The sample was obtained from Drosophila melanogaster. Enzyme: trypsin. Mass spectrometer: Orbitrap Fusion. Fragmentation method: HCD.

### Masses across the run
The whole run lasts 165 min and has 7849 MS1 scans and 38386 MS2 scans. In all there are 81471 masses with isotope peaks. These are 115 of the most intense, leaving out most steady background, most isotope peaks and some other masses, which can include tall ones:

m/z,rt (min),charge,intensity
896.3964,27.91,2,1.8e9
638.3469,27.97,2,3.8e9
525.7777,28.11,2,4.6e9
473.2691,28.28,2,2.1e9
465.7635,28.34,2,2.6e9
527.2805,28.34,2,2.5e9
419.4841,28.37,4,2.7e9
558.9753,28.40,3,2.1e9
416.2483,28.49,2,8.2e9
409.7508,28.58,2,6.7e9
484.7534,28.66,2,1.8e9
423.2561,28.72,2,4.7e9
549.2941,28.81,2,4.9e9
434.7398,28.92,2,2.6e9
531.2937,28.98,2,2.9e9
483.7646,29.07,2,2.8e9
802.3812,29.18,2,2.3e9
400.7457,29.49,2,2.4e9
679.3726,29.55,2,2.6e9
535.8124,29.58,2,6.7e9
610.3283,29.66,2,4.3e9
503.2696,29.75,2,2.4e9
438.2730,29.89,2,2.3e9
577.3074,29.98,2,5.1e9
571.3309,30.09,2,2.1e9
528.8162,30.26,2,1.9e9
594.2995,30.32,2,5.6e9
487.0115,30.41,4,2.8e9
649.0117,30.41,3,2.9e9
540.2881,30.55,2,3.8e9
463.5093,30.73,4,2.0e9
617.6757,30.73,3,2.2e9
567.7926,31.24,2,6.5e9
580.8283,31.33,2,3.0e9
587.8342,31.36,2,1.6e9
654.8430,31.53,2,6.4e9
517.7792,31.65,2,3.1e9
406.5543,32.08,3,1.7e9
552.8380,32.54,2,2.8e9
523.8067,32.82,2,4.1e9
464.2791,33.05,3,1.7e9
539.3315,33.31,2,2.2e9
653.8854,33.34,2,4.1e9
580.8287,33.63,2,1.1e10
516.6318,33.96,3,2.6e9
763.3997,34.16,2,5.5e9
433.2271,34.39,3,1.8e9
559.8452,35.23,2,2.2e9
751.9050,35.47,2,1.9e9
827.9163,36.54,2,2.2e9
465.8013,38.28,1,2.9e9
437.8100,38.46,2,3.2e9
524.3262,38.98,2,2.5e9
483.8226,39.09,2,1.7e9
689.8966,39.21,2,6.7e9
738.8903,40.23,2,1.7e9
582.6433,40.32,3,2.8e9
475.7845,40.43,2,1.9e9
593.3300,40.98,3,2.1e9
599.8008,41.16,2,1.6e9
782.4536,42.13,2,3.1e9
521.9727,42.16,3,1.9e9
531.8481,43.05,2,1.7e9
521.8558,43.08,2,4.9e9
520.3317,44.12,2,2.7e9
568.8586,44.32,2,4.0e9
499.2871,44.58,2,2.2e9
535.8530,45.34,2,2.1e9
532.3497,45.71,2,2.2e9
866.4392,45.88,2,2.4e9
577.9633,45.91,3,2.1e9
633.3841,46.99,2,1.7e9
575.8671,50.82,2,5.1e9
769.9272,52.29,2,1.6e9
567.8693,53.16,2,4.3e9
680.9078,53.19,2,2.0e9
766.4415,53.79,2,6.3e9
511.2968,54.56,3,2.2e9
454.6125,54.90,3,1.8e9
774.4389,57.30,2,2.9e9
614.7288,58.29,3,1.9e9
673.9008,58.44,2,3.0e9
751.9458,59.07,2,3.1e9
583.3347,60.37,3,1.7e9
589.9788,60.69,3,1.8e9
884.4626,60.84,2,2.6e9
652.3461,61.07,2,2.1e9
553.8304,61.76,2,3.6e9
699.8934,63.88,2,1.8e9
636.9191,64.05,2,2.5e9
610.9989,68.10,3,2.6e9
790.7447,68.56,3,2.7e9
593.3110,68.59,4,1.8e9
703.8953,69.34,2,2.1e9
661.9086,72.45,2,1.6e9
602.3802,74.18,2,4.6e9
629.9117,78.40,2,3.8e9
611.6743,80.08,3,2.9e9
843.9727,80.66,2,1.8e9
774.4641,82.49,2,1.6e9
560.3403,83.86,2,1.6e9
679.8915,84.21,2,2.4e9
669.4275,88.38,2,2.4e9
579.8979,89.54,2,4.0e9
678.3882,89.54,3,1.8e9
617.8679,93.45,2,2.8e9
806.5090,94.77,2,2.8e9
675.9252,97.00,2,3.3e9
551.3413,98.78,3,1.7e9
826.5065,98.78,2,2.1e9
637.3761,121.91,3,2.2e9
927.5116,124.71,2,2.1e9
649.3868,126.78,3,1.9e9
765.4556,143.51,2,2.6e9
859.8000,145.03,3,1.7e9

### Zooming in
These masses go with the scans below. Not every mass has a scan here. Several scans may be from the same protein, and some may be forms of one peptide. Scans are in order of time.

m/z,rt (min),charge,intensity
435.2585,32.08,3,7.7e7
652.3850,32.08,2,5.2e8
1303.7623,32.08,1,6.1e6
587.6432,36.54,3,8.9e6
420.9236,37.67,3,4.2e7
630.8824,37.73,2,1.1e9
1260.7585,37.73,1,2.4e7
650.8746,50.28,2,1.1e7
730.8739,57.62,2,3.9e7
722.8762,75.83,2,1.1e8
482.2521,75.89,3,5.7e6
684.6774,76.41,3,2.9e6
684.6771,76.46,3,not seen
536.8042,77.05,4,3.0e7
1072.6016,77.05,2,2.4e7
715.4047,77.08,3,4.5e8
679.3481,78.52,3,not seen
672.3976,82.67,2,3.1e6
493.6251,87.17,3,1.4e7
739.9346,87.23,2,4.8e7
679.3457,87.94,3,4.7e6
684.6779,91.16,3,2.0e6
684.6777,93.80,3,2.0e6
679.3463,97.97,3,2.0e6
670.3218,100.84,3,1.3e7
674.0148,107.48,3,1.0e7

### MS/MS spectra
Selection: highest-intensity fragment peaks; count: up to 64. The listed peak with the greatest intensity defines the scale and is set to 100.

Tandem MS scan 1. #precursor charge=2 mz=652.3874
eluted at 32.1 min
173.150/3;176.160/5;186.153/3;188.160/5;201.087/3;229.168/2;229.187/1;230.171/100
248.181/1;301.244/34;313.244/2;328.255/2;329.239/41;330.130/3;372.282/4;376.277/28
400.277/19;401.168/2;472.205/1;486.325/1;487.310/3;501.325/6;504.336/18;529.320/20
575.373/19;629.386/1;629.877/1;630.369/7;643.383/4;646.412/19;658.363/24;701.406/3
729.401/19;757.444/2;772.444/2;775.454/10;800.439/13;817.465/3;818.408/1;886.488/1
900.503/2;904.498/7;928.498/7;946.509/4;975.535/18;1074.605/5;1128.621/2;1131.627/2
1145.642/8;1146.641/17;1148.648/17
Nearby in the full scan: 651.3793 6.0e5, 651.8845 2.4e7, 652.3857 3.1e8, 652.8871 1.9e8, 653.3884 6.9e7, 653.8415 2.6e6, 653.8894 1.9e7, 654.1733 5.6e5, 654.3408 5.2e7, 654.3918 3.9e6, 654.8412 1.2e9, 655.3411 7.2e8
Matched peaks:
y1+ +K[TMT6plex]: 376.277
y2+ +Q: 504.336
y3+ +A: 575.373
y4+ +A: 646.412
y5+ +E: 775.454
y6+ +E: 904.498
y7+ +A: 975.535
b1+ +[TMT6plex]-V: 329.239
b2+ +A: 400.277
b3+ +E: 529.320
b4+ +E: 658.363
b5+ +A: 729.401
b6+ +A: 800.439
b7+ +Q: 928.498
y2-H2O+: 486.325
y2-NH3+: 487.310
y4-NH3+: 629.386
y5-H2O+: 757.444
y6-H2O+: 886.488
a1+: 301.244
a2+: 372.282
a3+: 501.325
a4+: 630.369
a5+: 701.406
a6+: 772.444
a7+: 900.503
p-H2O++: 643.383
int AE: 201.087
int AEE: 330.130
int AEEA: 401.168
tag ion: 230.171
Match: [TMT6plex]-VAEEAAQK[TMT6plex]
Reliability: 99%
Runners-up: none found

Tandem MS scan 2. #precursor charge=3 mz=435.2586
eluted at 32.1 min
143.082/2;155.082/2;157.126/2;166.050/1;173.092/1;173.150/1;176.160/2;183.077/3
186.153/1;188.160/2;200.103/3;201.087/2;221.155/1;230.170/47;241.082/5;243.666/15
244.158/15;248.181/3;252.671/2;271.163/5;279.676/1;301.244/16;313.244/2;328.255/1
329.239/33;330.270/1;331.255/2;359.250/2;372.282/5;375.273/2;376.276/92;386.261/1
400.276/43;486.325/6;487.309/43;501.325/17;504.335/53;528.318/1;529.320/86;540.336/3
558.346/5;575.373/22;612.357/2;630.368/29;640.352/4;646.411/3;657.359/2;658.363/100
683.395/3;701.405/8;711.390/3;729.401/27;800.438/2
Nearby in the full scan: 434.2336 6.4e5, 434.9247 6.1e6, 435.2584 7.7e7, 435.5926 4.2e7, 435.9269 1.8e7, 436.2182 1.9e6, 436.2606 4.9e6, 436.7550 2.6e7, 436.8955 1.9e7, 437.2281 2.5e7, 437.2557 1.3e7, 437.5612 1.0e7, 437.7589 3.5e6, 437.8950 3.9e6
Same neutral mass as scan 1, at another charge and at about the same time. Recurring here: that scan's b3+, b4+, b5+, b6+, y1+, y2+, y3+ and y4+.
Matched peaks:
y1+ +K[TMT6plex]: 376.276
y2+ +Q: 504.335
y2++: 252.671
y3+ +A: 575.373
y4+ +A: 646.411
b1+ +[TMT6plex]-V: 329.239
b2+ +A: 400.276
b3+ +E: 529.320
b4+ +E: 658.363
b5+ +A: 729.401
b6+ +A: 800.438
y1-NH3+: 359.250
y2-H2O+: 486.325
y2-NH3+: 487.309
y2-NH3++: 244.158
y3-NH3+: 558.346
y3-NH3++: 279.676
b4-H2O+: 640.352
b5-H2O+: 711.390
a1+: 301.244
a2+: 372.282
a3+: 501.325
a4+: 630.368
a5+: 701.405
int AA: 143.082
int AE-CO: 173.092
int AE-H2O: 183.077
int AQ: 200.103
int AE: 201.087
tag ion: 230.170
Match: [TMT6plex]-VAEEAAQK[TMT6plex]
Reliability: 99%
Runners-up: none found

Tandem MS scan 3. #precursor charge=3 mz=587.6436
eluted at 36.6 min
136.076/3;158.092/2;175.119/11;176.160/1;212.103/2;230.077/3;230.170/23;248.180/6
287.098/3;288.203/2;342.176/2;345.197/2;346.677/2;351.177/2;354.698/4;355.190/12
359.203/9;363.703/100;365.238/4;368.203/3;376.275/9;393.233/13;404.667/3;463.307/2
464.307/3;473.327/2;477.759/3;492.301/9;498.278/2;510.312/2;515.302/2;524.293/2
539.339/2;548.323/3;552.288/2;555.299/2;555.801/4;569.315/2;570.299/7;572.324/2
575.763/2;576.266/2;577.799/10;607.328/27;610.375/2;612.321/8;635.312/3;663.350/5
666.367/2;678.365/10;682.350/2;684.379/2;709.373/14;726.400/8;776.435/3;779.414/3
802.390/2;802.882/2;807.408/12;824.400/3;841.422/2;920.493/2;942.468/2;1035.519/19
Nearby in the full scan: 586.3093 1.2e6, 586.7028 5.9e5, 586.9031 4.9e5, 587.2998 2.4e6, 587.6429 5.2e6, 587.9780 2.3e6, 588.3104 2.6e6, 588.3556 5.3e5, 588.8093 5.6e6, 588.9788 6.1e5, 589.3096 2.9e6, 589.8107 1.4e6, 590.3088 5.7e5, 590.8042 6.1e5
Matched peaks:
y1+ +R: 175.119
y3+ +PS: 359.203
y4+ +R: 515.302
y6+ +PN: 726.400
y6++: 363.703
y7+ +D: 841.422
y8++ +L: 477.759
y10++ +AE: 577.799
y11++ +D: 635.312
b1+ +[TMT6plex]-Y: 393.233
b2+ +V: 492.301
b3+ +D: 607.328
b4+ +A: 678.365
b5+ +E: 807.408
b6+ +L: 920.493
b7+ +D: 1035.519
y1-NH3+: 158.092
y3-NH3+: 342.176
y4-NH3+: 498.278
y5-NH3+: 612.321
y6-NH3+: 709.373
y6-H2O++: 354.698
y6-NH3++: 355.190
y7-NH3+: 824.400
a1+: 365.238
a2+: 464.307
a5+: 779.414
int PN: 212.103
int PNR: 368.203
int PNRPS: 552.288
immonium Y: 136.076
tag ion: 230.170
Match: [TMT6plex]-YVDAELDPNRPSR
Reliability: 99%
Runners-up: none found

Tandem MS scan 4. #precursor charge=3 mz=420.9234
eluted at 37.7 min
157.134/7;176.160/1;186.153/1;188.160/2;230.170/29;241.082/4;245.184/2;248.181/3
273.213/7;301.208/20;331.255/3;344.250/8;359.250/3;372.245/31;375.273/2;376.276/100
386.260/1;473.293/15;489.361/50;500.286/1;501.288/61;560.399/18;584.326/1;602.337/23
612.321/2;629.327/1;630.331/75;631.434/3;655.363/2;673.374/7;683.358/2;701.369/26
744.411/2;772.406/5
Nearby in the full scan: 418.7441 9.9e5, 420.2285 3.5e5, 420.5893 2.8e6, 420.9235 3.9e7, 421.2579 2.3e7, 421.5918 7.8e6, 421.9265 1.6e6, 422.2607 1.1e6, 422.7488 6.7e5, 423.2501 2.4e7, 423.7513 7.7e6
Matched peaks:
y1+ +K[TMT6plex]: 376.276
y2+ +L: 489.361
y2++: 245.184
y3+ +A: 560.399
y4+ +A: 631.434
b1+ +[TMT6plex]-A: 301.208
b2+ +A: 372.245
b3+ +E: 501.288
b4+ +E: 630.331
b5+ +A: 701.369
b6+ +A: 772.406
y1-NH3+: 359.250
b4-H2O+: 612.321
b5-H2O+: 683.358
a1+: 273.213
a2+: 344.250
a3+: 473.293
a4+: 602.337
a5+: 673.374
a6+: 744.411
tag ion: 230.170
Match: [TMT6plex]-AAEEAALK[TMT6plex]
Reliability: 99%
Runners-up: none found

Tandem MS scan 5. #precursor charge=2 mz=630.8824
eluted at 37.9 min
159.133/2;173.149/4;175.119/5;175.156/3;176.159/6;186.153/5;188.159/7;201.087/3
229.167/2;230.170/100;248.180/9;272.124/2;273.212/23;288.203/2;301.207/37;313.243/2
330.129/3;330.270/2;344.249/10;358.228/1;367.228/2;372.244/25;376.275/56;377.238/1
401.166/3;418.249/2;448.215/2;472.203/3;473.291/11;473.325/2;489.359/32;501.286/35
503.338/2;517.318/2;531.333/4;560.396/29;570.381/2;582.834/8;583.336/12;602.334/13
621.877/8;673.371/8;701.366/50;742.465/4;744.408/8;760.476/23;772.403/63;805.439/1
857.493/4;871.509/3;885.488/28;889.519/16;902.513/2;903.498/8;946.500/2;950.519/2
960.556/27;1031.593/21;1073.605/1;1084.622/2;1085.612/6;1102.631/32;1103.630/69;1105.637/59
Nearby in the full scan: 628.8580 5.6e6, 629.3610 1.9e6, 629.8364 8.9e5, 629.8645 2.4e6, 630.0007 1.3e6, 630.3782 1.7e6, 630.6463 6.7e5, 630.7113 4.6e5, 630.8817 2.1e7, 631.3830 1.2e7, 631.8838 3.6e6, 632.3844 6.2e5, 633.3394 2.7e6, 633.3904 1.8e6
Same neutral mass as scan 4, at another charge and at about the same time. Recurring here: that scan's b1+, b2+, b3+, b5+, b6+, y1+, y2+ and y3+.
Matched peaks:
y1+ +K[TMT6plex]: 376.275
y2+ +L: 489.359
y3+ +A: 560.396
y5+ +EA: 760.476
y6+ +E: 889.519
y7+ +A: 960.556
b1+ +[TMT6plex]-A: 301.207
b2+ +A: 372.244
b3+ +E: 501.286
b5+ +EA: 701.366
b6+ +A: 772.403
b7+ +L: 885.488
y5-H2O+: 742.465
y6-H2O+: 871.509
a1+: 273.212
a2+: 344.249
a3+: 473.291
a5+: 673.371
a6+: 744.408
a7+: 857.493
p-H2O++: 621.877
int AE: 201.087
int EAA: 272.124
int AEE: 330.129
int AEEA: 401.166
tag ion: 230.170
Match: [TMT6plex]-AAEEAALK[TMT6plex]
Reliability: 98%
Runners-up: none found

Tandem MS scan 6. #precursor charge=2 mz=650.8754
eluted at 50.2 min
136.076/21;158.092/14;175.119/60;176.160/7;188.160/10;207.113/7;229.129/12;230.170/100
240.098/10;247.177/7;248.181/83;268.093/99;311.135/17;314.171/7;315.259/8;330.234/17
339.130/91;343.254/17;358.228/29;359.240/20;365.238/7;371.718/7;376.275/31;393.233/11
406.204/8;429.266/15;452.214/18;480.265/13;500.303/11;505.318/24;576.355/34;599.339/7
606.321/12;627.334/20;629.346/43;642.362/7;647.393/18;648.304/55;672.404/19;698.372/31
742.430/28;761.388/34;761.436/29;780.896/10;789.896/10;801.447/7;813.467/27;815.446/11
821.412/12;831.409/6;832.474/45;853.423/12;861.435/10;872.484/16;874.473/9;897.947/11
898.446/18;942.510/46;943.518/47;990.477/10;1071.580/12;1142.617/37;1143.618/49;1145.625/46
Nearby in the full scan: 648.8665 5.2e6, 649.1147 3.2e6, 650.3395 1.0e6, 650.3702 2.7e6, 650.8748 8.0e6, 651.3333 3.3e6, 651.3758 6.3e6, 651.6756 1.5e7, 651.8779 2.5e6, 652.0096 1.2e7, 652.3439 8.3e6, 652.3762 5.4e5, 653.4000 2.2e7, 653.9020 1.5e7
Matched peaks:
y1+ +R: 175.119
y3+ +IA: 359.240
y6+ +LAE: 672.404
y7+ +E: 801.447
y8+ +A: 872.484
y9+ +A: 943.518
b1+ +[TMT6plex]-Q: 358.228
b2+ +A: 429.266
b3+ +A: 500.303
b4+ +E: 629.346
b5+ +L: 742.430
b6+ +A: 813.467
b7+ +E: 942.510
y1-NH3+: 158.092
y2-NH3+: 229.129
a1+: 330.234
p-NH3++: 642.362
int AEL: 314.171
tag ion: 230.170
Match: [TMT6plex]-QAAELAEIAR
Reliability: 99%
Runners-up: none found

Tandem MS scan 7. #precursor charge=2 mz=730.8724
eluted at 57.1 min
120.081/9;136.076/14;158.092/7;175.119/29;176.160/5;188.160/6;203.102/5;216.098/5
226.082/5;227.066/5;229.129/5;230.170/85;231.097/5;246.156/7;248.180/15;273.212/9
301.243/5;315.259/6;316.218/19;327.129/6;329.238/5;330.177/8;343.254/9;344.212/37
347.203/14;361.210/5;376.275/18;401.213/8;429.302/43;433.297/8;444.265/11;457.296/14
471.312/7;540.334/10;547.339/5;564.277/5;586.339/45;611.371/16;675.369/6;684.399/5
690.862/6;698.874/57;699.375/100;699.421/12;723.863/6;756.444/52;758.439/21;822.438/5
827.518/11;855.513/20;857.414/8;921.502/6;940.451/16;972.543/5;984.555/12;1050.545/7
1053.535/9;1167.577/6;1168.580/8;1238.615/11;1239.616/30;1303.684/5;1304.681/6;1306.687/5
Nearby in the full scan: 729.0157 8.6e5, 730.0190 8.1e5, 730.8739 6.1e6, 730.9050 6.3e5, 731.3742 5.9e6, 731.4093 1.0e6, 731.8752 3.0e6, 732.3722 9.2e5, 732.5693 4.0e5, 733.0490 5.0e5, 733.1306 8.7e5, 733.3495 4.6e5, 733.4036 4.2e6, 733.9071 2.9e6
Matched peaks:
y1+ +R: 175.119
y2+ +A: 246.156
y3+ +T: 347.203
y7+: 857.414
b1+ +[TMT6plex]-N: 344.212
b2+ +I: 457.296
b4+ +M[Oxidation]A: 675.369
b5+ +F: 822.438
y1-NH3+: 158.092
y2-NH3+: 229.129
y3-NH3+: 330.177
y8-CH4SO+: 940.451
y9-CH4SO+: 1053.535
b3-CH4SO+: 540.334
b4-CH4SO+: 611.371
b5-CH4SO+: 758.439
b6-CH4SO+: 921.502
b7-CH4SO+: 1050.545
a1+: 316.218
a2+: 429.302
p-CH4SO++: 698.874
immonium F: 120.081
immonium Y: 136.076
tag ion: 230.170
Match: [TMT6plex]-NIM[Oxidation]AFYETAR
Reliability: 99%
Runners-up: none found

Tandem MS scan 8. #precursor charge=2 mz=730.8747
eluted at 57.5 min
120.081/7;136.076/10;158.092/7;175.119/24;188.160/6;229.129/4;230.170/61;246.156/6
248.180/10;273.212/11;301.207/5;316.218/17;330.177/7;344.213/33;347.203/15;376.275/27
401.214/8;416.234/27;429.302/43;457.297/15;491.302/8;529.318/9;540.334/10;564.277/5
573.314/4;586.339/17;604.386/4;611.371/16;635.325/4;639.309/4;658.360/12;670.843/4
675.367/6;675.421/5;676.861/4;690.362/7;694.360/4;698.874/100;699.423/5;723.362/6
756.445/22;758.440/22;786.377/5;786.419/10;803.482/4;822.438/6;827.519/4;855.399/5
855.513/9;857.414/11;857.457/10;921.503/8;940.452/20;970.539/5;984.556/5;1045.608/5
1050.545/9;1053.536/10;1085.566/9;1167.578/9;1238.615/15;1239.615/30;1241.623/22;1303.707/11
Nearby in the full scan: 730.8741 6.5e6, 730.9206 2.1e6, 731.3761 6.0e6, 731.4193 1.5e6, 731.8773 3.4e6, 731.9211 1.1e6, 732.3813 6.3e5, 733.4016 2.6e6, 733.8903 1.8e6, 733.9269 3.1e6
The same precursor as scan 7 and at about the same time. The peaks in common include scan 7's b1+, b2+, b4+, b5+, y1+, y2+, y3+ and y7+.
Matched peaks:
y1+ +R: 175.119
y2+ +A: 246.156
y3+ +T: 347.203
y5+ +YE: 639.309
y6+ +F: 786.377
y7+ +A: 857.414
b1+ +[TMT6plex]-N: 344.213
b2+ +I: 457.297
b4+ +M[Oxidation]A: 675.367
b5+ +F: 822.438
y1-NH3+: 158.092
y2-NH3+: 229.129
y3-NH3+: 330.177
y8-CH4SO+: 940.452
y9-CH4SO+: 1053.536
b3-CH4SO+: 540.334
b4-CH4SO+: 611.371
b5-CH4SO+: 758.440
b6-CH4SO+: 921.503
b7-CH4SO+: 1050.545
a1+: 316.218
a2+: 429.302
p-CH4SO++: 698.874
immonium F: 120.081
immonium Y: 136.076
tag ion: 230.170
Match: [TMT6plex]-NIM[Oxidation]AFYETAR
Reliability: 99%
Runners-up: none found

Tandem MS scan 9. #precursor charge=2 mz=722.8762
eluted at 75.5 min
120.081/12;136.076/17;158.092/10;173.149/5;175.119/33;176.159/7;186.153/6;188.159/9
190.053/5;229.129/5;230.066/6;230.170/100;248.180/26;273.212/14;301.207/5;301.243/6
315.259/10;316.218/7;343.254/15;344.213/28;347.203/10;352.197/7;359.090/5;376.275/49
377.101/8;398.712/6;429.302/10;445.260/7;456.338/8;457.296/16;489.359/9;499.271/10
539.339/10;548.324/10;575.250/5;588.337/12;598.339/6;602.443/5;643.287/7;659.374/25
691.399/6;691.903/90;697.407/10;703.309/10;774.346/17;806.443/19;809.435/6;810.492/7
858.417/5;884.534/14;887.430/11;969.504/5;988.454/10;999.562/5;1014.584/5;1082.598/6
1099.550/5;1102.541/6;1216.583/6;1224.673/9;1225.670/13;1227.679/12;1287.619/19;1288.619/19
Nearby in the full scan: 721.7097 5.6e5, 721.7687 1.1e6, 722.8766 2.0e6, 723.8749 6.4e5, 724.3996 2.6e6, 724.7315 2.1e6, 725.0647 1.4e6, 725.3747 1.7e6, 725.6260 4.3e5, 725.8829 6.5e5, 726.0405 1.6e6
Compared with scan 7, this peptide measures about 15.99 Da lighter. Shared peaks include scan 7's b1+, b2+, y1+ and y3+. Shifted by that mass: that scan's b4+ to 659.374, b5+ to 806.443.
Matched peaks:
y1+ +R: 175.119
y3+ +TA: 347.203
y8+: 988.454
b1+ +[TMT6plex]-N: 344.213
b2+ +I: 457.296
b3+ +M: 588.337
b4+ +A: 659.374
b5+ +F: 806.443
b6+ +Y: 969.504
y1-NH3+: 158.092
y2-NH3+: 229.129
a1+: 316.218
a2+: 429.302
immonium F: 120.081
immonium Y: 136.076
tag ion: 230.170
Match: [TMT6plex]-NIMAFYETAR
Reliability: 99%
Runners-up: none found

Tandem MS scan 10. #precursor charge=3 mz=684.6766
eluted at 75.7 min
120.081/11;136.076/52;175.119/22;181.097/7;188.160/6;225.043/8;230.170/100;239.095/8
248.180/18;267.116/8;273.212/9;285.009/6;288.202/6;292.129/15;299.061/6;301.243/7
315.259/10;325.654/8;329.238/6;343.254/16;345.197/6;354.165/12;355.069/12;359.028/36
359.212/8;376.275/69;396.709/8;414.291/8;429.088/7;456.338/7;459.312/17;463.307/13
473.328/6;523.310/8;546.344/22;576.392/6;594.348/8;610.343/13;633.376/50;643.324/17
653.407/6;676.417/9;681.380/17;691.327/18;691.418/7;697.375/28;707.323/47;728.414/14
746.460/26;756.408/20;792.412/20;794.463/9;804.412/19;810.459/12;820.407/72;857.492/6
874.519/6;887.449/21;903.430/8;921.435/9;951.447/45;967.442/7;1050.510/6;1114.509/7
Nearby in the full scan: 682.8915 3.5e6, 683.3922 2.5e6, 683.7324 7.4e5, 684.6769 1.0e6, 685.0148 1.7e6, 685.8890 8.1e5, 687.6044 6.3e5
Matched peaks:
y1+ +K[TMT6plex]: 376.275
y2+ +M[Oxidation]: 523.310
y3+ +S: 610.343
y4+ +S: 697.375
y5+ +L: 810.459
b1+ +[TMT6plex]-E: 359.212
b5+: 707.323
b6+ +I: 820.407
b7+ +M: 951.447
b8+ +Y: 1114.509
y2-CH4SO+: 459.312
y3-CH4SO+: 546.344
y4-CH4SO+: 633.376
y5-CH4SO+: 746.460
y6-CH4SO+: 874.519
b5-CH4SO+: 643.324
b6-CH4SO+: 756.408
b7-CH4SO+: 887.449
b8-CH4SO+: 1050.510
a6+: 792.412
immonium Y: 136.076
tag ion: 230.170
Match: [TMT6plex]-ESM[Oxidation]GGIMYQLSSM[Oxidation]K[TMT6plex]
Reliability: 99%
Runners-up: none found

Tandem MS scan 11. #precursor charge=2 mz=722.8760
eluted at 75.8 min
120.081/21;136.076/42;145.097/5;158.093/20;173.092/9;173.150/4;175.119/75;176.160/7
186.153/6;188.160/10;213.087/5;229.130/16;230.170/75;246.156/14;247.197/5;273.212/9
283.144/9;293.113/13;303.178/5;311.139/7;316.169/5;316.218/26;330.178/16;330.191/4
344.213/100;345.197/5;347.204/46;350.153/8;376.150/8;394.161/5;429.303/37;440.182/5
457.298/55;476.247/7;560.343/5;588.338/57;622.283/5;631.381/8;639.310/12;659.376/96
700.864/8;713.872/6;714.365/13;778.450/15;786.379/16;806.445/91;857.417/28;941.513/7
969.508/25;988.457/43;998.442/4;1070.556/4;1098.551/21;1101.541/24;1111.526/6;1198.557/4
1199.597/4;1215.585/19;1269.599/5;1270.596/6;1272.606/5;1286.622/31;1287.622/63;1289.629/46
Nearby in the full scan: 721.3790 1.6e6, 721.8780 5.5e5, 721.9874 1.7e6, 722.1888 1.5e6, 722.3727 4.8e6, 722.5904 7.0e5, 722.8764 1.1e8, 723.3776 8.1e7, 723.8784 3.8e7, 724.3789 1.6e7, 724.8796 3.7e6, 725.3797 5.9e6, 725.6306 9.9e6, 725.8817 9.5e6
The same precursor as scan 9 and at about the same time. Shared peaks include scan 9's b2+, b3+, b4+, b5+, b6+, y1+, y3+ and y8+.
Matched peaks:
y1+ +R: 175.119
y2+ +A: 246.156
y3+ +T: 347.204
y4+ +E: 476.247
y5+ +Y: 639.310
y6+ +F: 786.379
y7+ +A: 857.417
y8+ +M: 988.457
y9+ +I: 1101.541
b1+ +[TMT6plex]-N: 344.213
b2+ +I: 457.298
b3+ +M: 588.338
b4+ +A: 659.376
b5+ +F: 806.445
b6+ +Y: 969.508
b7+ +E: 1098.551
b8+ +T: 1199.597
y1-NH3+: 158.093
y2-NH3+: 229.130
y3-NH3+: 330.178
y5-NH3+: 622.283
a1+: 316.218
a2+: 429.303
a3+: 560.343
a4+: 631.381
a5+: 778.450
a6+: 941.513
a7+: 1070.556
p-H2O++: 713.872
p-NH3++: 714.365
int TA-CO: 145.097
int TA: 173.092
int FY-CO: 283.144
int YE: 293.113
int FY: 311.139
int IMA: 316.169
int MAF: 350.153
int YET-H2O: 376.150
int YET: 394.161
int FYE: 440.182
immonium F: 120.081
immonium Y: 136.076
tag ion: 230.170
Match: [TMT6plex]-NIMAFYETAR
Reliability: 99%
Runners-up: none found

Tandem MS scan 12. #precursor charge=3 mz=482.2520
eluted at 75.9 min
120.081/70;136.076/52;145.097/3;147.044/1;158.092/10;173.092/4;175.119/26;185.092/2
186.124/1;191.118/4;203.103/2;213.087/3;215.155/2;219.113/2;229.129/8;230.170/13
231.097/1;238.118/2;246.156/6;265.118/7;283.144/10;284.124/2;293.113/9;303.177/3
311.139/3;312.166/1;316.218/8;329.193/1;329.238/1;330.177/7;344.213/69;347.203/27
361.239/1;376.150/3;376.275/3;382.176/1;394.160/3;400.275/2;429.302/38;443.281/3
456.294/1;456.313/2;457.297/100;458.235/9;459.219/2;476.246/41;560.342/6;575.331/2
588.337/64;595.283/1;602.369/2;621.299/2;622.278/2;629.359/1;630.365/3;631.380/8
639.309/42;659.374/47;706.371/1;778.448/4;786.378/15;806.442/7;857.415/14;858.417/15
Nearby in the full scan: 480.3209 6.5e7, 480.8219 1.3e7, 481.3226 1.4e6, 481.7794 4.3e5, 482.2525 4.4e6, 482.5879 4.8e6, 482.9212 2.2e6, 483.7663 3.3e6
The same neutral mass as scan 11, at another charge and at about the same time. Shared peaks include scan 11's b5+, y1+, y2+, y3+, y4+, y5+, y6+ and y7+.
Matched peaks:
y1+ +R: 175.119
y2+ +A: 246.156
y3+ +T: 347.203
y4+ +E: 476.246
y5+ +Y: 639.309
y6+ +F: 786.378
y7+ +A: 857.415
b1+ +[TMT6plex]-N: 344.213
b2+ +I: 457.297
b3+ +M: 588.337
b4+ +A: 659.374
b5+ +F: 806.442
y1-NH3+: 158.092
y2-NH3+: 229.129
y3-H2O+: 329.193
y3-NH3+: 330.177
y4-H2O+: 458.235
y4-NH3+: 459.219
y5-H2O+: 621.299
y5-NH3+: 622.278
a1+: 316.218
a2+: 429.302
a3+: 560.342
a4+: 631.380
a5+: 778.448
int TA-CO: 145.097
int TA: 173.092
int AF-CO: 191.118
int ET-CO: 203.103
int ET-H2O: 213.087
int AF: 219.113
int ET: 231.097
int YE-CO: 265.118
int FY-CO: 283.144
int YE: 293.113
int FY: 311.139
int YET-H2O: 376.150
int AFY: 382.176
int YET: 394.160
immonium F: 120.081
immonium Y: 136.076
tag ion: 230.170
y7+ iso1: 858.417
Match: [TMT6plex]-NIMAFYETAR
Reliability: 99%
Runners-up: none found

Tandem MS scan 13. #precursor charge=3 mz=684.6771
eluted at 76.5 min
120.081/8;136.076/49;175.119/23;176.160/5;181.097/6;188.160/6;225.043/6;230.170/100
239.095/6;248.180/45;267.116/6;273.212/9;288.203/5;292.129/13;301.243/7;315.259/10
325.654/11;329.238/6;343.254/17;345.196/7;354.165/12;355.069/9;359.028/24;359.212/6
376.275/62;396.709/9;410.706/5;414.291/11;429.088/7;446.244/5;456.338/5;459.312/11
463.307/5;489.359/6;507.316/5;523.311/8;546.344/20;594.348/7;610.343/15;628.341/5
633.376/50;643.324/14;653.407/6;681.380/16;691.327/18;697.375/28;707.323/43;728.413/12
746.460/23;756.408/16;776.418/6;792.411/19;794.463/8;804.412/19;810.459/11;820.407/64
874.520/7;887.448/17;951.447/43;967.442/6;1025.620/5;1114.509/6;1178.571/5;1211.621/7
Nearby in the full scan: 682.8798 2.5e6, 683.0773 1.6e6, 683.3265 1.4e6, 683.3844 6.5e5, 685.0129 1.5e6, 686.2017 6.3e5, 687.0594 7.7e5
Same precursor as scan 10. Recurring here: scan 10's b6+, b7+, b8+, y1+, y2+, y3+, y4+ and y5+.
Matched peaks:
y1+ +K[TMT6plex]: 376.275
y2+ +M[Oxidation]: 523.311
y3+ +S: 610.343
y4+ +S: 697.375
y5+ +L: 810.459
b1+ +[TMT6plex]-E: 359.212
b2+ +S: 446.244
b5+ +M[Oxidation]GG: 707.323
b6+ +I: 820.407
b7+ +M: 951.447
b8+ +Y: 1114.509
y2-CH4SO+: 459.312
y3-CH4SO+: 546.344
y4-CH4SO+: 633.376
y5-CH4SO+: 746.460
y6-CH4SO+: 874.520
b5-CH4SO+: 643.324
b6-CH4SO+: 756.408
b7-CH4SO+: 887.448
b9-CH4SO+: 1178.571
a6+: 792.411
immonium Y: 136.076
tag ion: 230.170
Match: [TMT6plex]-ESM[Oxidation]GGIMYQLSSM[Oxidation]K[TMT6plex]
Reliability: 98%
Runners-up: none found

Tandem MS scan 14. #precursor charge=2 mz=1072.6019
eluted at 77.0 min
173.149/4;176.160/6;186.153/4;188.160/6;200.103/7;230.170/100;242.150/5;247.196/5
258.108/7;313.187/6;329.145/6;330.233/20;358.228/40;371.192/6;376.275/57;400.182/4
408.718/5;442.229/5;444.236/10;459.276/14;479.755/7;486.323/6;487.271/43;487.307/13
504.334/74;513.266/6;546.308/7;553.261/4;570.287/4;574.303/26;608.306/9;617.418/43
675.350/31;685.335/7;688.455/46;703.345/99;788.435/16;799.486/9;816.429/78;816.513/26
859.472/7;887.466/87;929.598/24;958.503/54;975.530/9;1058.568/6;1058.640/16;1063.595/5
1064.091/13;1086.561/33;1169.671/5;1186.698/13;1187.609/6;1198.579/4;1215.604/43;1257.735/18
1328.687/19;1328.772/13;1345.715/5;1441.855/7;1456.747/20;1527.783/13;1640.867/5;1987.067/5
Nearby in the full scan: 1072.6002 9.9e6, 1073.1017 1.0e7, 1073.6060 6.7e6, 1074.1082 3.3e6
Matched peaks:
y1+ +K[TMT6plex]: 376.275
y2+ +Q: 504.334
y3+ +I: 617.418
y4+ +A: 688.455
y5+ +Q: 816.513
y6+ +L: 929.598
y7+ +E: 1058.640
y8+ +Q: 1186.698
y9+ +A: 1257.735
y10+ +A: 1328.772
y11+ +L: 1441.855
b1+ +[TMT6plex]-Q: 358.228
b2+ +E: 487.271
b3+ +S: 574.303
b4+ +E: 703.345
b5+ +L: 816.429
b6+ +A: 887.466
b7+ +A: 958.503
b8+ +Q: 1086.561
b9+ +E: 1215.604
b10+ +L: 1328.687
b11+ +Q: 1456.747
b12+ +A: 1527.783
b13+ +I: 1640.867
y2-H2O+: 486.323
y2-NH3+: 487.307
y5-NH3+: 799.486
y8-NH3+: 1169.671
b4-H2O+: 685.335
b9-NH3+: 1198.579
a1+: 330.233
a2+: 459.276
a3+: 546.308
a4+: 675.350
a5+: 788.435
a6+: 859.472
a8+: 1058.568
a9+: 1187.609
p-H2O++: 1063.595
p-NH3++: 1064.091
int AQ: 200.103
int LQ: 242.150
int QE: 258.108
int LQA: 313.187
int AQE: 329.145
int QEL: 371.192
int AAQE: 400.182
int AQEL: 442.229
tag ion: 230.170
Match: [TMT6plex]-QESELAAQELQAIQK[TMT6plex]
Reliability: 99%
Runners-up: none found

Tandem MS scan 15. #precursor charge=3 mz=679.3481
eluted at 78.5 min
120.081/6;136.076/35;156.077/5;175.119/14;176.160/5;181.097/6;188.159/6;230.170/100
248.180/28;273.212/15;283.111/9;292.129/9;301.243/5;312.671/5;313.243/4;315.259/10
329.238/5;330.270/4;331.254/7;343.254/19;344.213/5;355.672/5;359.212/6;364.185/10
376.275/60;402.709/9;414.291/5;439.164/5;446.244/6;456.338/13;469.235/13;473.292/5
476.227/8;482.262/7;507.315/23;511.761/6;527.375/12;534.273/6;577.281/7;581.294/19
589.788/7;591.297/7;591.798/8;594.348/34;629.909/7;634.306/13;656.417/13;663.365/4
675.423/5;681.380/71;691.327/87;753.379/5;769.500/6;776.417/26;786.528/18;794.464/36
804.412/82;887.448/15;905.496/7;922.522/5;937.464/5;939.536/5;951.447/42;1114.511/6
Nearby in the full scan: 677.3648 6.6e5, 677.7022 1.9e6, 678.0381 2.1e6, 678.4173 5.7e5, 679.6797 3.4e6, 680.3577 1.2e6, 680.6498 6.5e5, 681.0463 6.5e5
Relative to scan 10, this peptide measures about 15.99 Da lighter. Shared peaks include scan 10's b1+, b7+, b8+ and y1+. Shifted by that mass: that scan's b5+ to 691.327, b6+ to 804.412, y2+ to 507.315, y3+ to 594.348, y4+ to 681.380.
Matched peaks:
y1+ +K[TMT6plex]: 376.275
y2+ +M: 507.315
y3+ +S: 594.348
y4+ +S: 681.380
y5+ +L: 794.464
y6+ +Q: 922.522
b1+ +[TMT6plex]-E: 359.212
b2+ +S: 446.244
b3+ +M: 577.281
b4+ +G: 634.306
b5+ +G: 691.327
b6+ +I: 804.412
b7+ +M[Oxidation]: 951.447
b8+ +Y: 1114.511
y4-H2O+: 663.365
y6-NH3+: 905.496
b7-CH4SO+: 887.448
a6+: 776.417
int YQ: 292.129
int M[Oxidation]YQ: 439.164
immonium Y: 136.076
tag ion: 230.170
Match: [TMT6plex]-ESMGGIM[Oxidation]YQLSSMK[TMT6plex]
Reliability: 99%
Runners-up: none found

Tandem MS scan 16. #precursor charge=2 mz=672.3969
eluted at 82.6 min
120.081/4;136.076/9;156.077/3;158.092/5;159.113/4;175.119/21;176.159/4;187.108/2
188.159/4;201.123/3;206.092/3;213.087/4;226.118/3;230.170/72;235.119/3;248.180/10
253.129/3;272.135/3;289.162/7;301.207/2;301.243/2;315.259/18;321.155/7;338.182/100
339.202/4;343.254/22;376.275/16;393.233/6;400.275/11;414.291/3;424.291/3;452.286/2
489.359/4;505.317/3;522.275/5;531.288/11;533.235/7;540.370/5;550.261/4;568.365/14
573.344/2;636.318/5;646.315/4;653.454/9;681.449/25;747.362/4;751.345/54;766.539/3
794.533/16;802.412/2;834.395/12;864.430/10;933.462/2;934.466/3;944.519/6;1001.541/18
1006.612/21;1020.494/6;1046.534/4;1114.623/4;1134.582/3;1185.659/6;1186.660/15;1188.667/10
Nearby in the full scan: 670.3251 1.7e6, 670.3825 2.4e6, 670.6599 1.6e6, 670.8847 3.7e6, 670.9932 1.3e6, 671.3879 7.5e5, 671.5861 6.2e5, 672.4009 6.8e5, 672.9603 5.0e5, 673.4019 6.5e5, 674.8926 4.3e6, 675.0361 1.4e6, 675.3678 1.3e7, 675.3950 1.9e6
Matched peaks:
y1+ +R: 175.119
y2+ +Y: 338.182
y4+ +PD: 550.261
y8+: 944.519
y9+ +G: 1001.541
b1+ +[TMT6plex]-I: 343.254
b2+ +G: 400.275
b4+ +PA: 568.365
b5+ +L: 681.449
b6+ +L: 794.533
b8+ +PD: 1006.612
y1-NH3+: 158.092
y2-NH3+: 321.155
y4-NH3+: 533.235
y5-NH3+: 646.315
a1+: 315.259
a4+: 540.370
a5+: 653.454
a6+: 766.539
int PD: 213.087
int GPA: 226.118
int GPAL: 339.202
immonium Y: 136.076
tag ion: 230.170
Match: [TMT6plex]-IGPALLPDYR
Reliability: 99%
Runners-up: none found

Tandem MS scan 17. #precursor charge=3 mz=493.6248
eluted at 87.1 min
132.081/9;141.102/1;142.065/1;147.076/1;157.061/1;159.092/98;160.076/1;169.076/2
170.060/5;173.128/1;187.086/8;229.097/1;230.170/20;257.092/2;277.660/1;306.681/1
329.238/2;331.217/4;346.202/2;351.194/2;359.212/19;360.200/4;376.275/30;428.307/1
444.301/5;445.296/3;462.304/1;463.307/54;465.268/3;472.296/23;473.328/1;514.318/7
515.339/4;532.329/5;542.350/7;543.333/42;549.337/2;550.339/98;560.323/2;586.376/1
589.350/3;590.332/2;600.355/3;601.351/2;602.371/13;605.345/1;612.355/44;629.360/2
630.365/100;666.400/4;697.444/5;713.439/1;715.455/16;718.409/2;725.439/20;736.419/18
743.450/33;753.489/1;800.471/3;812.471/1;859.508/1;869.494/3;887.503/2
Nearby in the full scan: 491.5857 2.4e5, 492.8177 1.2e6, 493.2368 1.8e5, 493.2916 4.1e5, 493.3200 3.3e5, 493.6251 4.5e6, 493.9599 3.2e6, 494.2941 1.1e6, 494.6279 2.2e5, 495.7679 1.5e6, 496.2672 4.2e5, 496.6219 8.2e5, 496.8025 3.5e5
Matched peaks:
y1+ +K[TMT6plex]: 376.275
y2+ +S: 463.307
y3+ +S: 550.339
y4+ +W: 736.419
b1+ +[TMT6plex]-E: 359.212
b2+ +L: 472.296
b3+ +A: 543.333
b4+ +S: 630.365
b5+ +L: 743.450
y2-H2O+: 445.296
y3-H2O+: 532.329
y4-H2O+: 718.409
y4-NH3++: 360.200
b4-H2O+: 612.355
b5-H2O+: 725.439
a1+: 331.217
a2+: 444.301
a3+: 515.339
a4+: 602.371
a5+: 715.455
immonium W: 159.092
tag ion: 230.170
Match: [TMT6plex]-ELASLWSSK[TMT6plex]
Reliability: 99%
Runners-up: none found

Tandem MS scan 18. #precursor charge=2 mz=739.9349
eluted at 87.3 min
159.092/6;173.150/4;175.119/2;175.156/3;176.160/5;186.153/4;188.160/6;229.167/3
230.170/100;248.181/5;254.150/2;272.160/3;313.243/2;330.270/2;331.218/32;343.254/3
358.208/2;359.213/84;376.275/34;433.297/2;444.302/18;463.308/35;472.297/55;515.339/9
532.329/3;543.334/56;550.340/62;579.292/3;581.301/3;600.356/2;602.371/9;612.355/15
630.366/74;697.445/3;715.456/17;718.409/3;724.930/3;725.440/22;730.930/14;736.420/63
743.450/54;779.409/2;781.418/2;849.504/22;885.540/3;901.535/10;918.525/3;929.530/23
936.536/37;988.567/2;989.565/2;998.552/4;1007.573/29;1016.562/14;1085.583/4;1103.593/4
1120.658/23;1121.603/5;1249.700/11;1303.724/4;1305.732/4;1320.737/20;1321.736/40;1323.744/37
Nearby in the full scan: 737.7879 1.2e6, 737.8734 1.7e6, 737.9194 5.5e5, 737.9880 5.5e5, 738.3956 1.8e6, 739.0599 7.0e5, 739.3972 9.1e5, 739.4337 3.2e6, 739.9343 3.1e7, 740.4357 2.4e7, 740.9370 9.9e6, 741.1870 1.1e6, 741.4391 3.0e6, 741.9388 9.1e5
Same neutral mass as scan 17, in a different charge state and at about the same time. Recurring here: that scan's b2+, b3+, b4+, b5+, y1+, y2+, y3+ and y4+.
Matched peaks:
y1+ +K[TMT6plex]: 376.275
y2+ +S: 463.308
y3+ +S: 550.340
y4+ +W: 736.420
y5+ +L: 849.504
y6+ +S: 936.536
y7+ +A: 1007.573
y8+ +L: 1120.658
b1+ +[TMT6plex]-E: 359.213
b2+ +L: 472.297
b3+ +A: 543.334
b4+ +S: 630.366
b5+ +L: 743.450
b6+ +W: 929.530
b7+ +S: 1016.562
b8+ +S: 1103.593
y3-H2O+: 532.329
y4-H2O+: 718.409
y6-H2O+: 918.525
y7-H2O+: 989.565
b4-H2O+: 612.355
b5-H2O+: 725.440
b7-H2O+: 998.552
b8-H2O+: 1085.583
a1+: 331.218
a2+: 444.302
a3+: 515.339
a4+: 602.371
a5+: 715.456
a6+: 901.535
a7+: 988.567
p-H2O++: 730.930
int LAS-H2O: 254.150
int LAS: 272.160
immonium W: 159.092
tag ion: 230.170
Match: [TMT6plex]-ELASLWSSK[TMT6plex]
Reliability: 99%
Runners-up: none found

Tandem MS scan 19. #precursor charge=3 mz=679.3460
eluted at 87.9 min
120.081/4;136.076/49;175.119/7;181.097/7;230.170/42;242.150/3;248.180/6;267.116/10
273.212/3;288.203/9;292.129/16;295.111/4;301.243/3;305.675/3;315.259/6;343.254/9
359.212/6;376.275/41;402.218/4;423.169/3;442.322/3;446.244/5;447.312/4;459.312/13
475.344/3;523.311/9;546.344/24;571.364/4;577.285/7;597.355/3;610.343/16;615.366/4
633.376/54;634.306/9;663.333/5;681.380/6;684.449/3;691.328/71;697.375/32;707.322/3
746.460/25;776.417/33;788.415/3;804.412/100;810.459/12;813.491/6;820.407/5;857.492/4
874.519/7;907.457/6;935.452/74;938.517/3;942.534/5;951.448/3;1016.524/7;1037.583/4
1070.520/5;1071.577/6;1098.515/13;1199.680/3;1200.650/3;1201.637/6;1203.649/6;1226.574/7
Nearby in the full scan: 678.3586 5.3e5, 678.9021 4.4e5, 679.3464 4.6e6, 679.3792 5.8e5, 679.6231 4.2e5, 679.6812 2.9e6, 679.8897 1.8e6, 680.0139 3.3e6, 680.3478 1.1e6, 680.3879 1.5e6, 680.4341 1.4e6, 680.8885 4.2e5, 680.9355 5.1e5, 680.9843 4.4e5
Same precursor as scan 15, but 9 min later. A modification may sit on another residue here, which would move the fragments between the two sites. The peaks in common include scan 15's b1+, b2+, b3+, b4+, b5+, b6+ and y1+.
Matched peaks:
y1+ +K[TMT6plex]: 376.275
y2+ +M[Oxidation]: 523.311
y3+ +S: 610.343
y3++: 305.675
y4+ +S: 697.375
y5+ +L: 810.459
y6+ +Q: 938.517
b1+ +[TMT6plex]-E: 359.212
b2+ +S: 446.244
b3+ +M: 577.285
b4+ +G: 634.306
b5+ +G: 691.328
b6+ +I: 804.412
b7+ +M: 935.452
b8+ +Y: 1098.515
b9+ +Q: 1226.574
y2-CH4SO+: 459.312
y3-CH4SO+: 546.344
y4-CH4SO+: 633.376
y5-CH4SO+: 746.460
y6-CH4SO+: 874.519
y7-CH4SO+: 1037.583
a5+: 663.333
a6+: 776.417
a7+: 907.457
a8+: 1070.520
int QL: 242.150
int MY-CO: 267.116
int YQ: 292.129
int MY: 295.111
int MYQ: 423.169
immonium Y: 136.076
tag ion: 230.170
Match: [TMT6plex]-ESMGGIMYQLSSM[Oxidation]K[TMT6plex]
Reliability: 99%
Runners-up: none found

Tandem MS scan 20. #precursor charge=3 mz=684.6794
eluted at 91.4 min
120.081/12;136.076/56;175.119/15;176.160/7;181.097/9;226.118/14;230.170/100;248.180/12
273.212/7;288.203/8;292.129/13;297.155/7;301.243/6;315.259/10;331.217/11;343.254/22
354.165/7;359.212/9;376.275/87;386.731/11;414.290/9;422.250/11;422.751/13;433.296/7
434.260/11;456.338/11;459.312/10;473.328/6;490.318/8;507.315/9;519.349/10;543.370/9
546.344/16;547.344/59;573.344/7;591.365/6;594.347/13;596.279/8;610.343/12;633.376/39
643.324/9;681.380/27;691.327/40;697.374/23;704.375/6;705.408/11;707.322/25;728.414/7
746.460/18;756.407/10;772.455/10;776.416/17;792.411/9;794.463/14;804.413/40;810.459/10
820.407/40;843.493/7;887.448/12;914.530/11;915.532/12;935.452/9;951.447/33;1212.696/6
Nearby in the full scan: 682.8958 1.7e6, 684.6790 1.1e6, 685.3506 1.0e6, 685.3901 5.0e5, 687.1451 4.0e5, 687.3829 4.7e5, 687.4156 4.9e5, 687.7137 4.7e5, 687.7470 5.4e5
The same precursor as scan 13, but 15 min later. A modification may sit on another residue here, which would move the fragments between the two sites. Shared peaks include that scan's b1+, b5+, b6+ and y1+.
Matched peaks:
y1+ +K[TMT6plex]: 376.275
y2+ +M: 507.315
y3+ +S: 594.347
y4+ +S: 681.380
y5+ +L: 794.463
b1+ +[TMT6plex]-E: 359.212
b5+: 707.322
b6+ +I: 820.407
b5-CH4SO+: 643.324
b6-CH4SO+: 756.407
a1+: 331.217
a6+: 792.411
immonium Y: 136.076
tag ion: 230.170
Match: [TMT6plex]-ESM[Oxidation]GGIM[Oxidation]YQLSSMK[TMT6plex]
Reliability: 80%
Runners-up: [TMT6plex]-ESM[Oxidation]GGIMYQLSSM[Oxidation]K[TMT6plex] 20%
The site of the modification is ambiguous.

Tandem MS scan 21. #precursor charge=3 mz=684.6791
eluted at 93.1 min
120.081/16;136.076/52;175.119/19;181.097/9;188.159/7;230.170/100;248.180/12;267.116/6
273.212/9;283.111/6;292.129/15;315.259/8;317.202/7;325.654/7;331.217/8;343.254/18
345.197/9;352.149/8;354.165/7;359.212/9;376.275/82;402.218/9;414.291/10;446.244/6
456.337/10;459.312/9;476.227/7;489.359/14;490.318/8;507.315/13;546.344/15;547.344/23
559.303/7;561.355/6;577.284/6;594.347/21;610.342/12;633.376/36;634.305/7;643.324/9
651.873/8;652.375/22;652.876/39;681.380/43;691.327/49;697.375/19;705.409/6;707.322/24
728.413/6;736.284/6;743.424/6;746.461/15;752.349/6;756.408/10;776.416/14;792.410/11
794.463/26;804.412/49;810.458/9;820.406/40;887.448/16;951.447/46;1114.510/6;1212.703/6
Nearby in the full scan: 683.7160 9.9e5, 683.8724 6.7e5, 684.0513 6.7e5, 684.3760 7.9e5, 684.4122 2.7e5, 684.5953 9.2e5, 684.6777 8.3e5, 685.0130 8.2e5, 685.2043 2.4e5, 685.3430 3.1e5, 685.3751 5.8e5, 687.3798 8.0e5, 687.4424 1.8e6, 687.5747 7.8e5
The same precursor as scan 13, but 17 min later. A modification may sit on another residue here, which would move the fragments between the two sites. Recurring here: scan 13's b1+, b2+, b7+, b8+, y1+, y3+, y4+ and y5+.
Matched peaks:
y1+ +K[TMT6plex]: 376.275
y3+ +SM[Oxidation]: 610.342
y4+ +S: 697.375
y5+ +L: 810.458
b1+ +[TMT6plex]-E: 359.212
b2+ +S: 446.244
b3+ +M: 577.284
b4+ +G: 634.305
b5+ +G: 691.327
b6+ +I: 804.412
b7+ +M[Oxidation]: 951.447
b8+ +Y: 1114.510
y2-CH4SO+: 459.312
y3-CH4SO+: 546.344
y4-CH4SO+: 633.376
y5-CH4SO+: 746.461
b7-CH4SO+: 887.448
a1+: 331.217
a6+: 776.416
immonium Y: 136.076
tag ion: 230.170
Match: [TMT6plex]-ESMGGIM[Oxidation]YQLSSM[Oxidation]K[TMT6plex]
Reliability: 80%
Runners-up: [TMT6plex]-ESM[Oxidation]GGIMYQLSSM[Oxidation]K[TMT6plex] 15%
The site of the modification is ambiguous.

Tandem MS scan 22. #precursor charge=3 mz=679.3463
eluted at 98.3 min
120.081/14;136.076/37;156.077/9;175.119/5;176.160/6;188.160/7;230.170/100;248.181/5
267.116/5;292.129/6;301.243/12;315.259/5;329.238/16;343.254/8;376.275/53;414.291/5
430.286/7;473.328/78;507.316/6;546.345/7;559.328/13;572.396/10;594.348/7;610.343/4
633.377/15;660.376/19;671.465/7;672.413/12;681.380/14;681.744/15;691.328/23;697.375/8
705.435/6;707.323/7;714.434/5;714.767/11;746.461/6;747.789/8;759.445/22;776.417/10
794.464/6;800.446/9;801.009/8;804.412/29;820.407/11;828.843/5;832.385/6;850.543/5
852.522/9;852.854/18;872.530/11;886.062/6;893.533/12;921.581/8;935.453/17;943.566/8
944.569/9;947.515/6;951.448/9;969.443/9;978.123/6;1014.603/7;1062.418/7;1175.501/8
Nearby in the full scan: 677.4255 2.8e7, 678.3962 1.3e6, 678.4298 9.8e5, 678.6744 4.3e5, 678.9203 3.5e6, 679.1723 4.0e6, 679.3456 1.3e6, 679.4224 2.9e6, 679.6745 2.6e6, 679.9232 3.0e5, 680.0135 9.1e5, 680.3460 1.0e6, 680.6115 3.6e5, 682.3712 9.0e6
Same precursor as scan 19, but 10 min later. A modification may sit on another residue here, which would move the fragments between the two sites. Shared peaks include that scan's b5+, b6+ and y1+.
Matched peaks:
y1+ +K[TMT6plex]: 376.275
y2+ +M: 507.316
y3+ +S: 594.348
y4+ +S: 681.380
y5+ +L: 794.464
b5+: 691.328
b6+ +I: 804.412
b7+ +M[Oxidation]: 951.448
a6+: 776.417
immonium Y: 136.076
tag ion: 230.170
Match: [TMT6plex]-ESMGGIM[Oxidation]YQLSSMK[TMT6plex]
Reliability: 90%
Runners-up: [TMT6plex]-ESM[Oxidation]GGIMYQLSSMK[TMT6plex] 5%
The site of the modification is ambiguous.

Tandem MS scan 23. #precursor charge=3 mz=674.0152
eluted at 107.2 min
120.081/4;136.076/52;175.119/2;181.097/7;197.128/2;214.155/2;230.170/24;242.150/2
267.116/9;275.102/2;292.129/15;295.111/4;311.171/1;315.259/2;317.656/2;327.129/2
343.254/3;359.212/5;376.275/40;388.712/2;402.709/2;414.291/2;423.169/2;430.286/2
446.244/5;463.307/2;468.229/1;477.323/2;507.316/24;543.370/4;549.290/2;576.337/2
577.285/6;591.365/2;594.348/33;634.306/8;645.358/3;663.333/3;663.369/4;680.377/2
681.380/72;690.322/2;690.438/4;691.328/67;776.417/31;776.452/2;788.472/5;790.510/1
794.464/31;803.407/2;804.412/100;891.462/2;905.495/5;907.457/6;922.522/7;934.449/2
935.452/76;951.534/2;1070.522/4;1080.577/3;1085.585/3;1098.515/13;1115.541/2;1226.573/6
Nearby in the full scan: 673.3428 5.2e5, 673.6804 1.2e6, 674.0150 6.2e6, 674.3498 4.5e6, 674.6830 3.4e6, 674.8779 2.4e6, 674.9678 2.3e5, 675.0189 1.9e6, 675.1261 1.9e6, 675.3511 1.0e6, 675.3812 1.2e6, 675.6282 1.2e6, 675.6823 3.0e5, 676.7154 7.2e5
Against scan 19, this peptide measures about 15.99 Da lighter. The peaks in common include scan 19's b3+, b4+, b5+, b6+, b7+, b8+, b9+ and y1+. Moved by the same mass: that scan's y2+ to 507.316, y3+ to 594.348, y4+ to 681.380, y5+ to 794.464, y6+ to 922.522.
Matched peaks:
y1+ +K[TMT6plex]: 376.275
y2+ +M: 507.316
y3+ +S: 594.348
y4+ +S: 681.380
y5+ +L: 794.464
y6+ +Q: 922.522
y7+ +Y: 1085.585
b1+ +[TMT6plex]-E: 359.212
b2+ +S: 446.244
b3+ +M: 577.285
b4+ +G: 634.306
b5+ +G: 691.328
b6+ +I: 804.412
b7+ +M: 935.452
b8+ +Y: 1098.515
b9+ +Q: 1226.573
y3-H2O+: 576.337
y4-H2O+: 663.369
y5-H2O+: 776.452
y6-NH3+: 905.495
a3+: 549.290
a5+: 663.333
a6+: 776.417
a7+: 907.457
a8+: 1070.522
int QL-CO: 214.155
int QL: 242.150
int MY-CO: 267.116
int YQ: 292.129
int MY: 295.111
int MYQ: 423.169
immonium Y: 136.076
tag ion: 230.170
Match: [TMT6plex]-ESMGGIMYQLSSMK[TMT6plex]
Reliability: 99%
Runners-up: none found

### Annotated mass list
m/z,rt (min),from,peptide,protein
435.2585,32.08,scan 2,[TMT6plex]-VAEEAAQK[TMT6plex],CG45076
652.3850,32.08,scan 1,[TMT6plex]-VAEEAAQK[TMT6plex],CG45076
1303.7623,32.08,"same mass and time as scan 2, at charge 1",[TMT6plex]-VAEEAAQK[TMT6plex],CG45076
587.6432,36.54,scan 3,[TMT6plex]-YVDAELDPNRPSR,CG45076
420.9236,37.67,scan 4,[TMT6plex]-AAEEAALK[TMT6plex],CG45076
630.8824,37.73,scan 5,[TMT6plex]-AAEEAALK[TMT6plex],CG45076
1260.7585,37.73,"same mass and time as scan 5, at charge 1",[TMT6plex]-AAEEAALK[TMT6plex],CG45076
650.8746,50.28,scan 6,[TMT6plex]-QAAELAEIAR,CG45076
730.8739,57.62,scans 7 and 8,[TMT6plex]-NIM[Oxidation]AFYETAR,Vha68-1
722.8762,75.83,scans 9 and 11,[TMT6plex]-NIMAFYETAR,Vha68-1
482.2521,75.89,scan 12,[TMT6plex]-NIMAFYETAR,Vha68-1
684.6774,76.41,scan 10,[TMT6plex]-ESM[Oxidation]GGIMYQLSSM[Oxidation]K[TMT6plex],Vha68-1
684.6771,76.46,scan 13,[TMT6plex]-ESM[Oxidation]GGIMYQLSSM[Oxidation]K[TMT6plex],Vha68-1
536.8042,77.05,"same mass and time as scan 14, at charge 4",[TMT6plex]-QESELAAQELQAIQK[TMT6plex],CG45076
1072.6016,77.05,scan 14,[TMT6plex]-QESELAAQELQAIQK[TMT6plex],CG45076
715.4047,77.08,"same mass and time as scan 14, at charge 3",[TMT6plex]-QESELAAQELQAIQK[TMT6plex],CG45076
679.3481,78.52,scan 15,[TMT6plex]-ESMGGIM[Oxidation]YQLSSMK[TMT6plex],Vha68-1
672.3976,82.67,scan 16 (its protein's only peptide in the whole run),[TMT6plex]-IGPALLPDYR,Gamma-glutamylcyclotransferase (Q9VVP9) (rests on one peptide)
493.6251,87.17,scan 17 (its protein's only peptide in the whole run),[TMT6plex]-ELASLWSSK[TMT6plex],Leukotriene A(4) hydrolase (Q9VJ39) (rests on one peptide)
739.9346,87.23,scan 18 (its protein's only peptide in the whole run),[TMT6plex]-ELASLWSSK[TMT6plex],Leukotriene A(4) hydrolase (Q9VJ39) (rests on one peptide)
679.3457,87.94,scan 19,[TMT6plex]-ESMGGIMYQLSSM[Oxidation]K[TMT6plex],Vha68-1
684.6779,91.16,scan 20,[TMT6plex]-ESM[Oxidation]GGIM[Oxidation]YQLSSMK[TMT6plex] (site uncertain),Vha68-1
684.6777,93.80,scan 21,[TMT6plex]-ESMGGIM[Oxidation]YQLSSM[Oxidation]K[TMT6plex] (site uncertain),Vha68-1
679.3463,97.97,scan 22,[TMT6plex]-ESMGGIM[Oxidation]YQLSSMK[TMT6plex] (site uncertain),Vha68-1
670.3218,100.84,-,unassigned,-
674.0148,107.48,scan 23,[TMT6plex]-ESMGGIMYQLSSMK[TMT6plex],Vha68-1

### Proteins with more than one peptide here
- Scans 1, 2, 3, 4, 5, 6 and 14: 5 peptides of Uncharacterized protein CG45076 (CG45076, C0HK92). These scans cover residues 278-290, 425-432, 456-463 and 540-564 of its 619 residues.
- Scans 7, 8, 9, 10, 11, 12, 13, 15, 19, 20, 21, 22 and 23: 2 peptides of V-type proton ATPase catalytic subunit A isoform 1 (Vha68-1, P48602). These scans cover residues 540-549 and 569-582 of its 614 residues.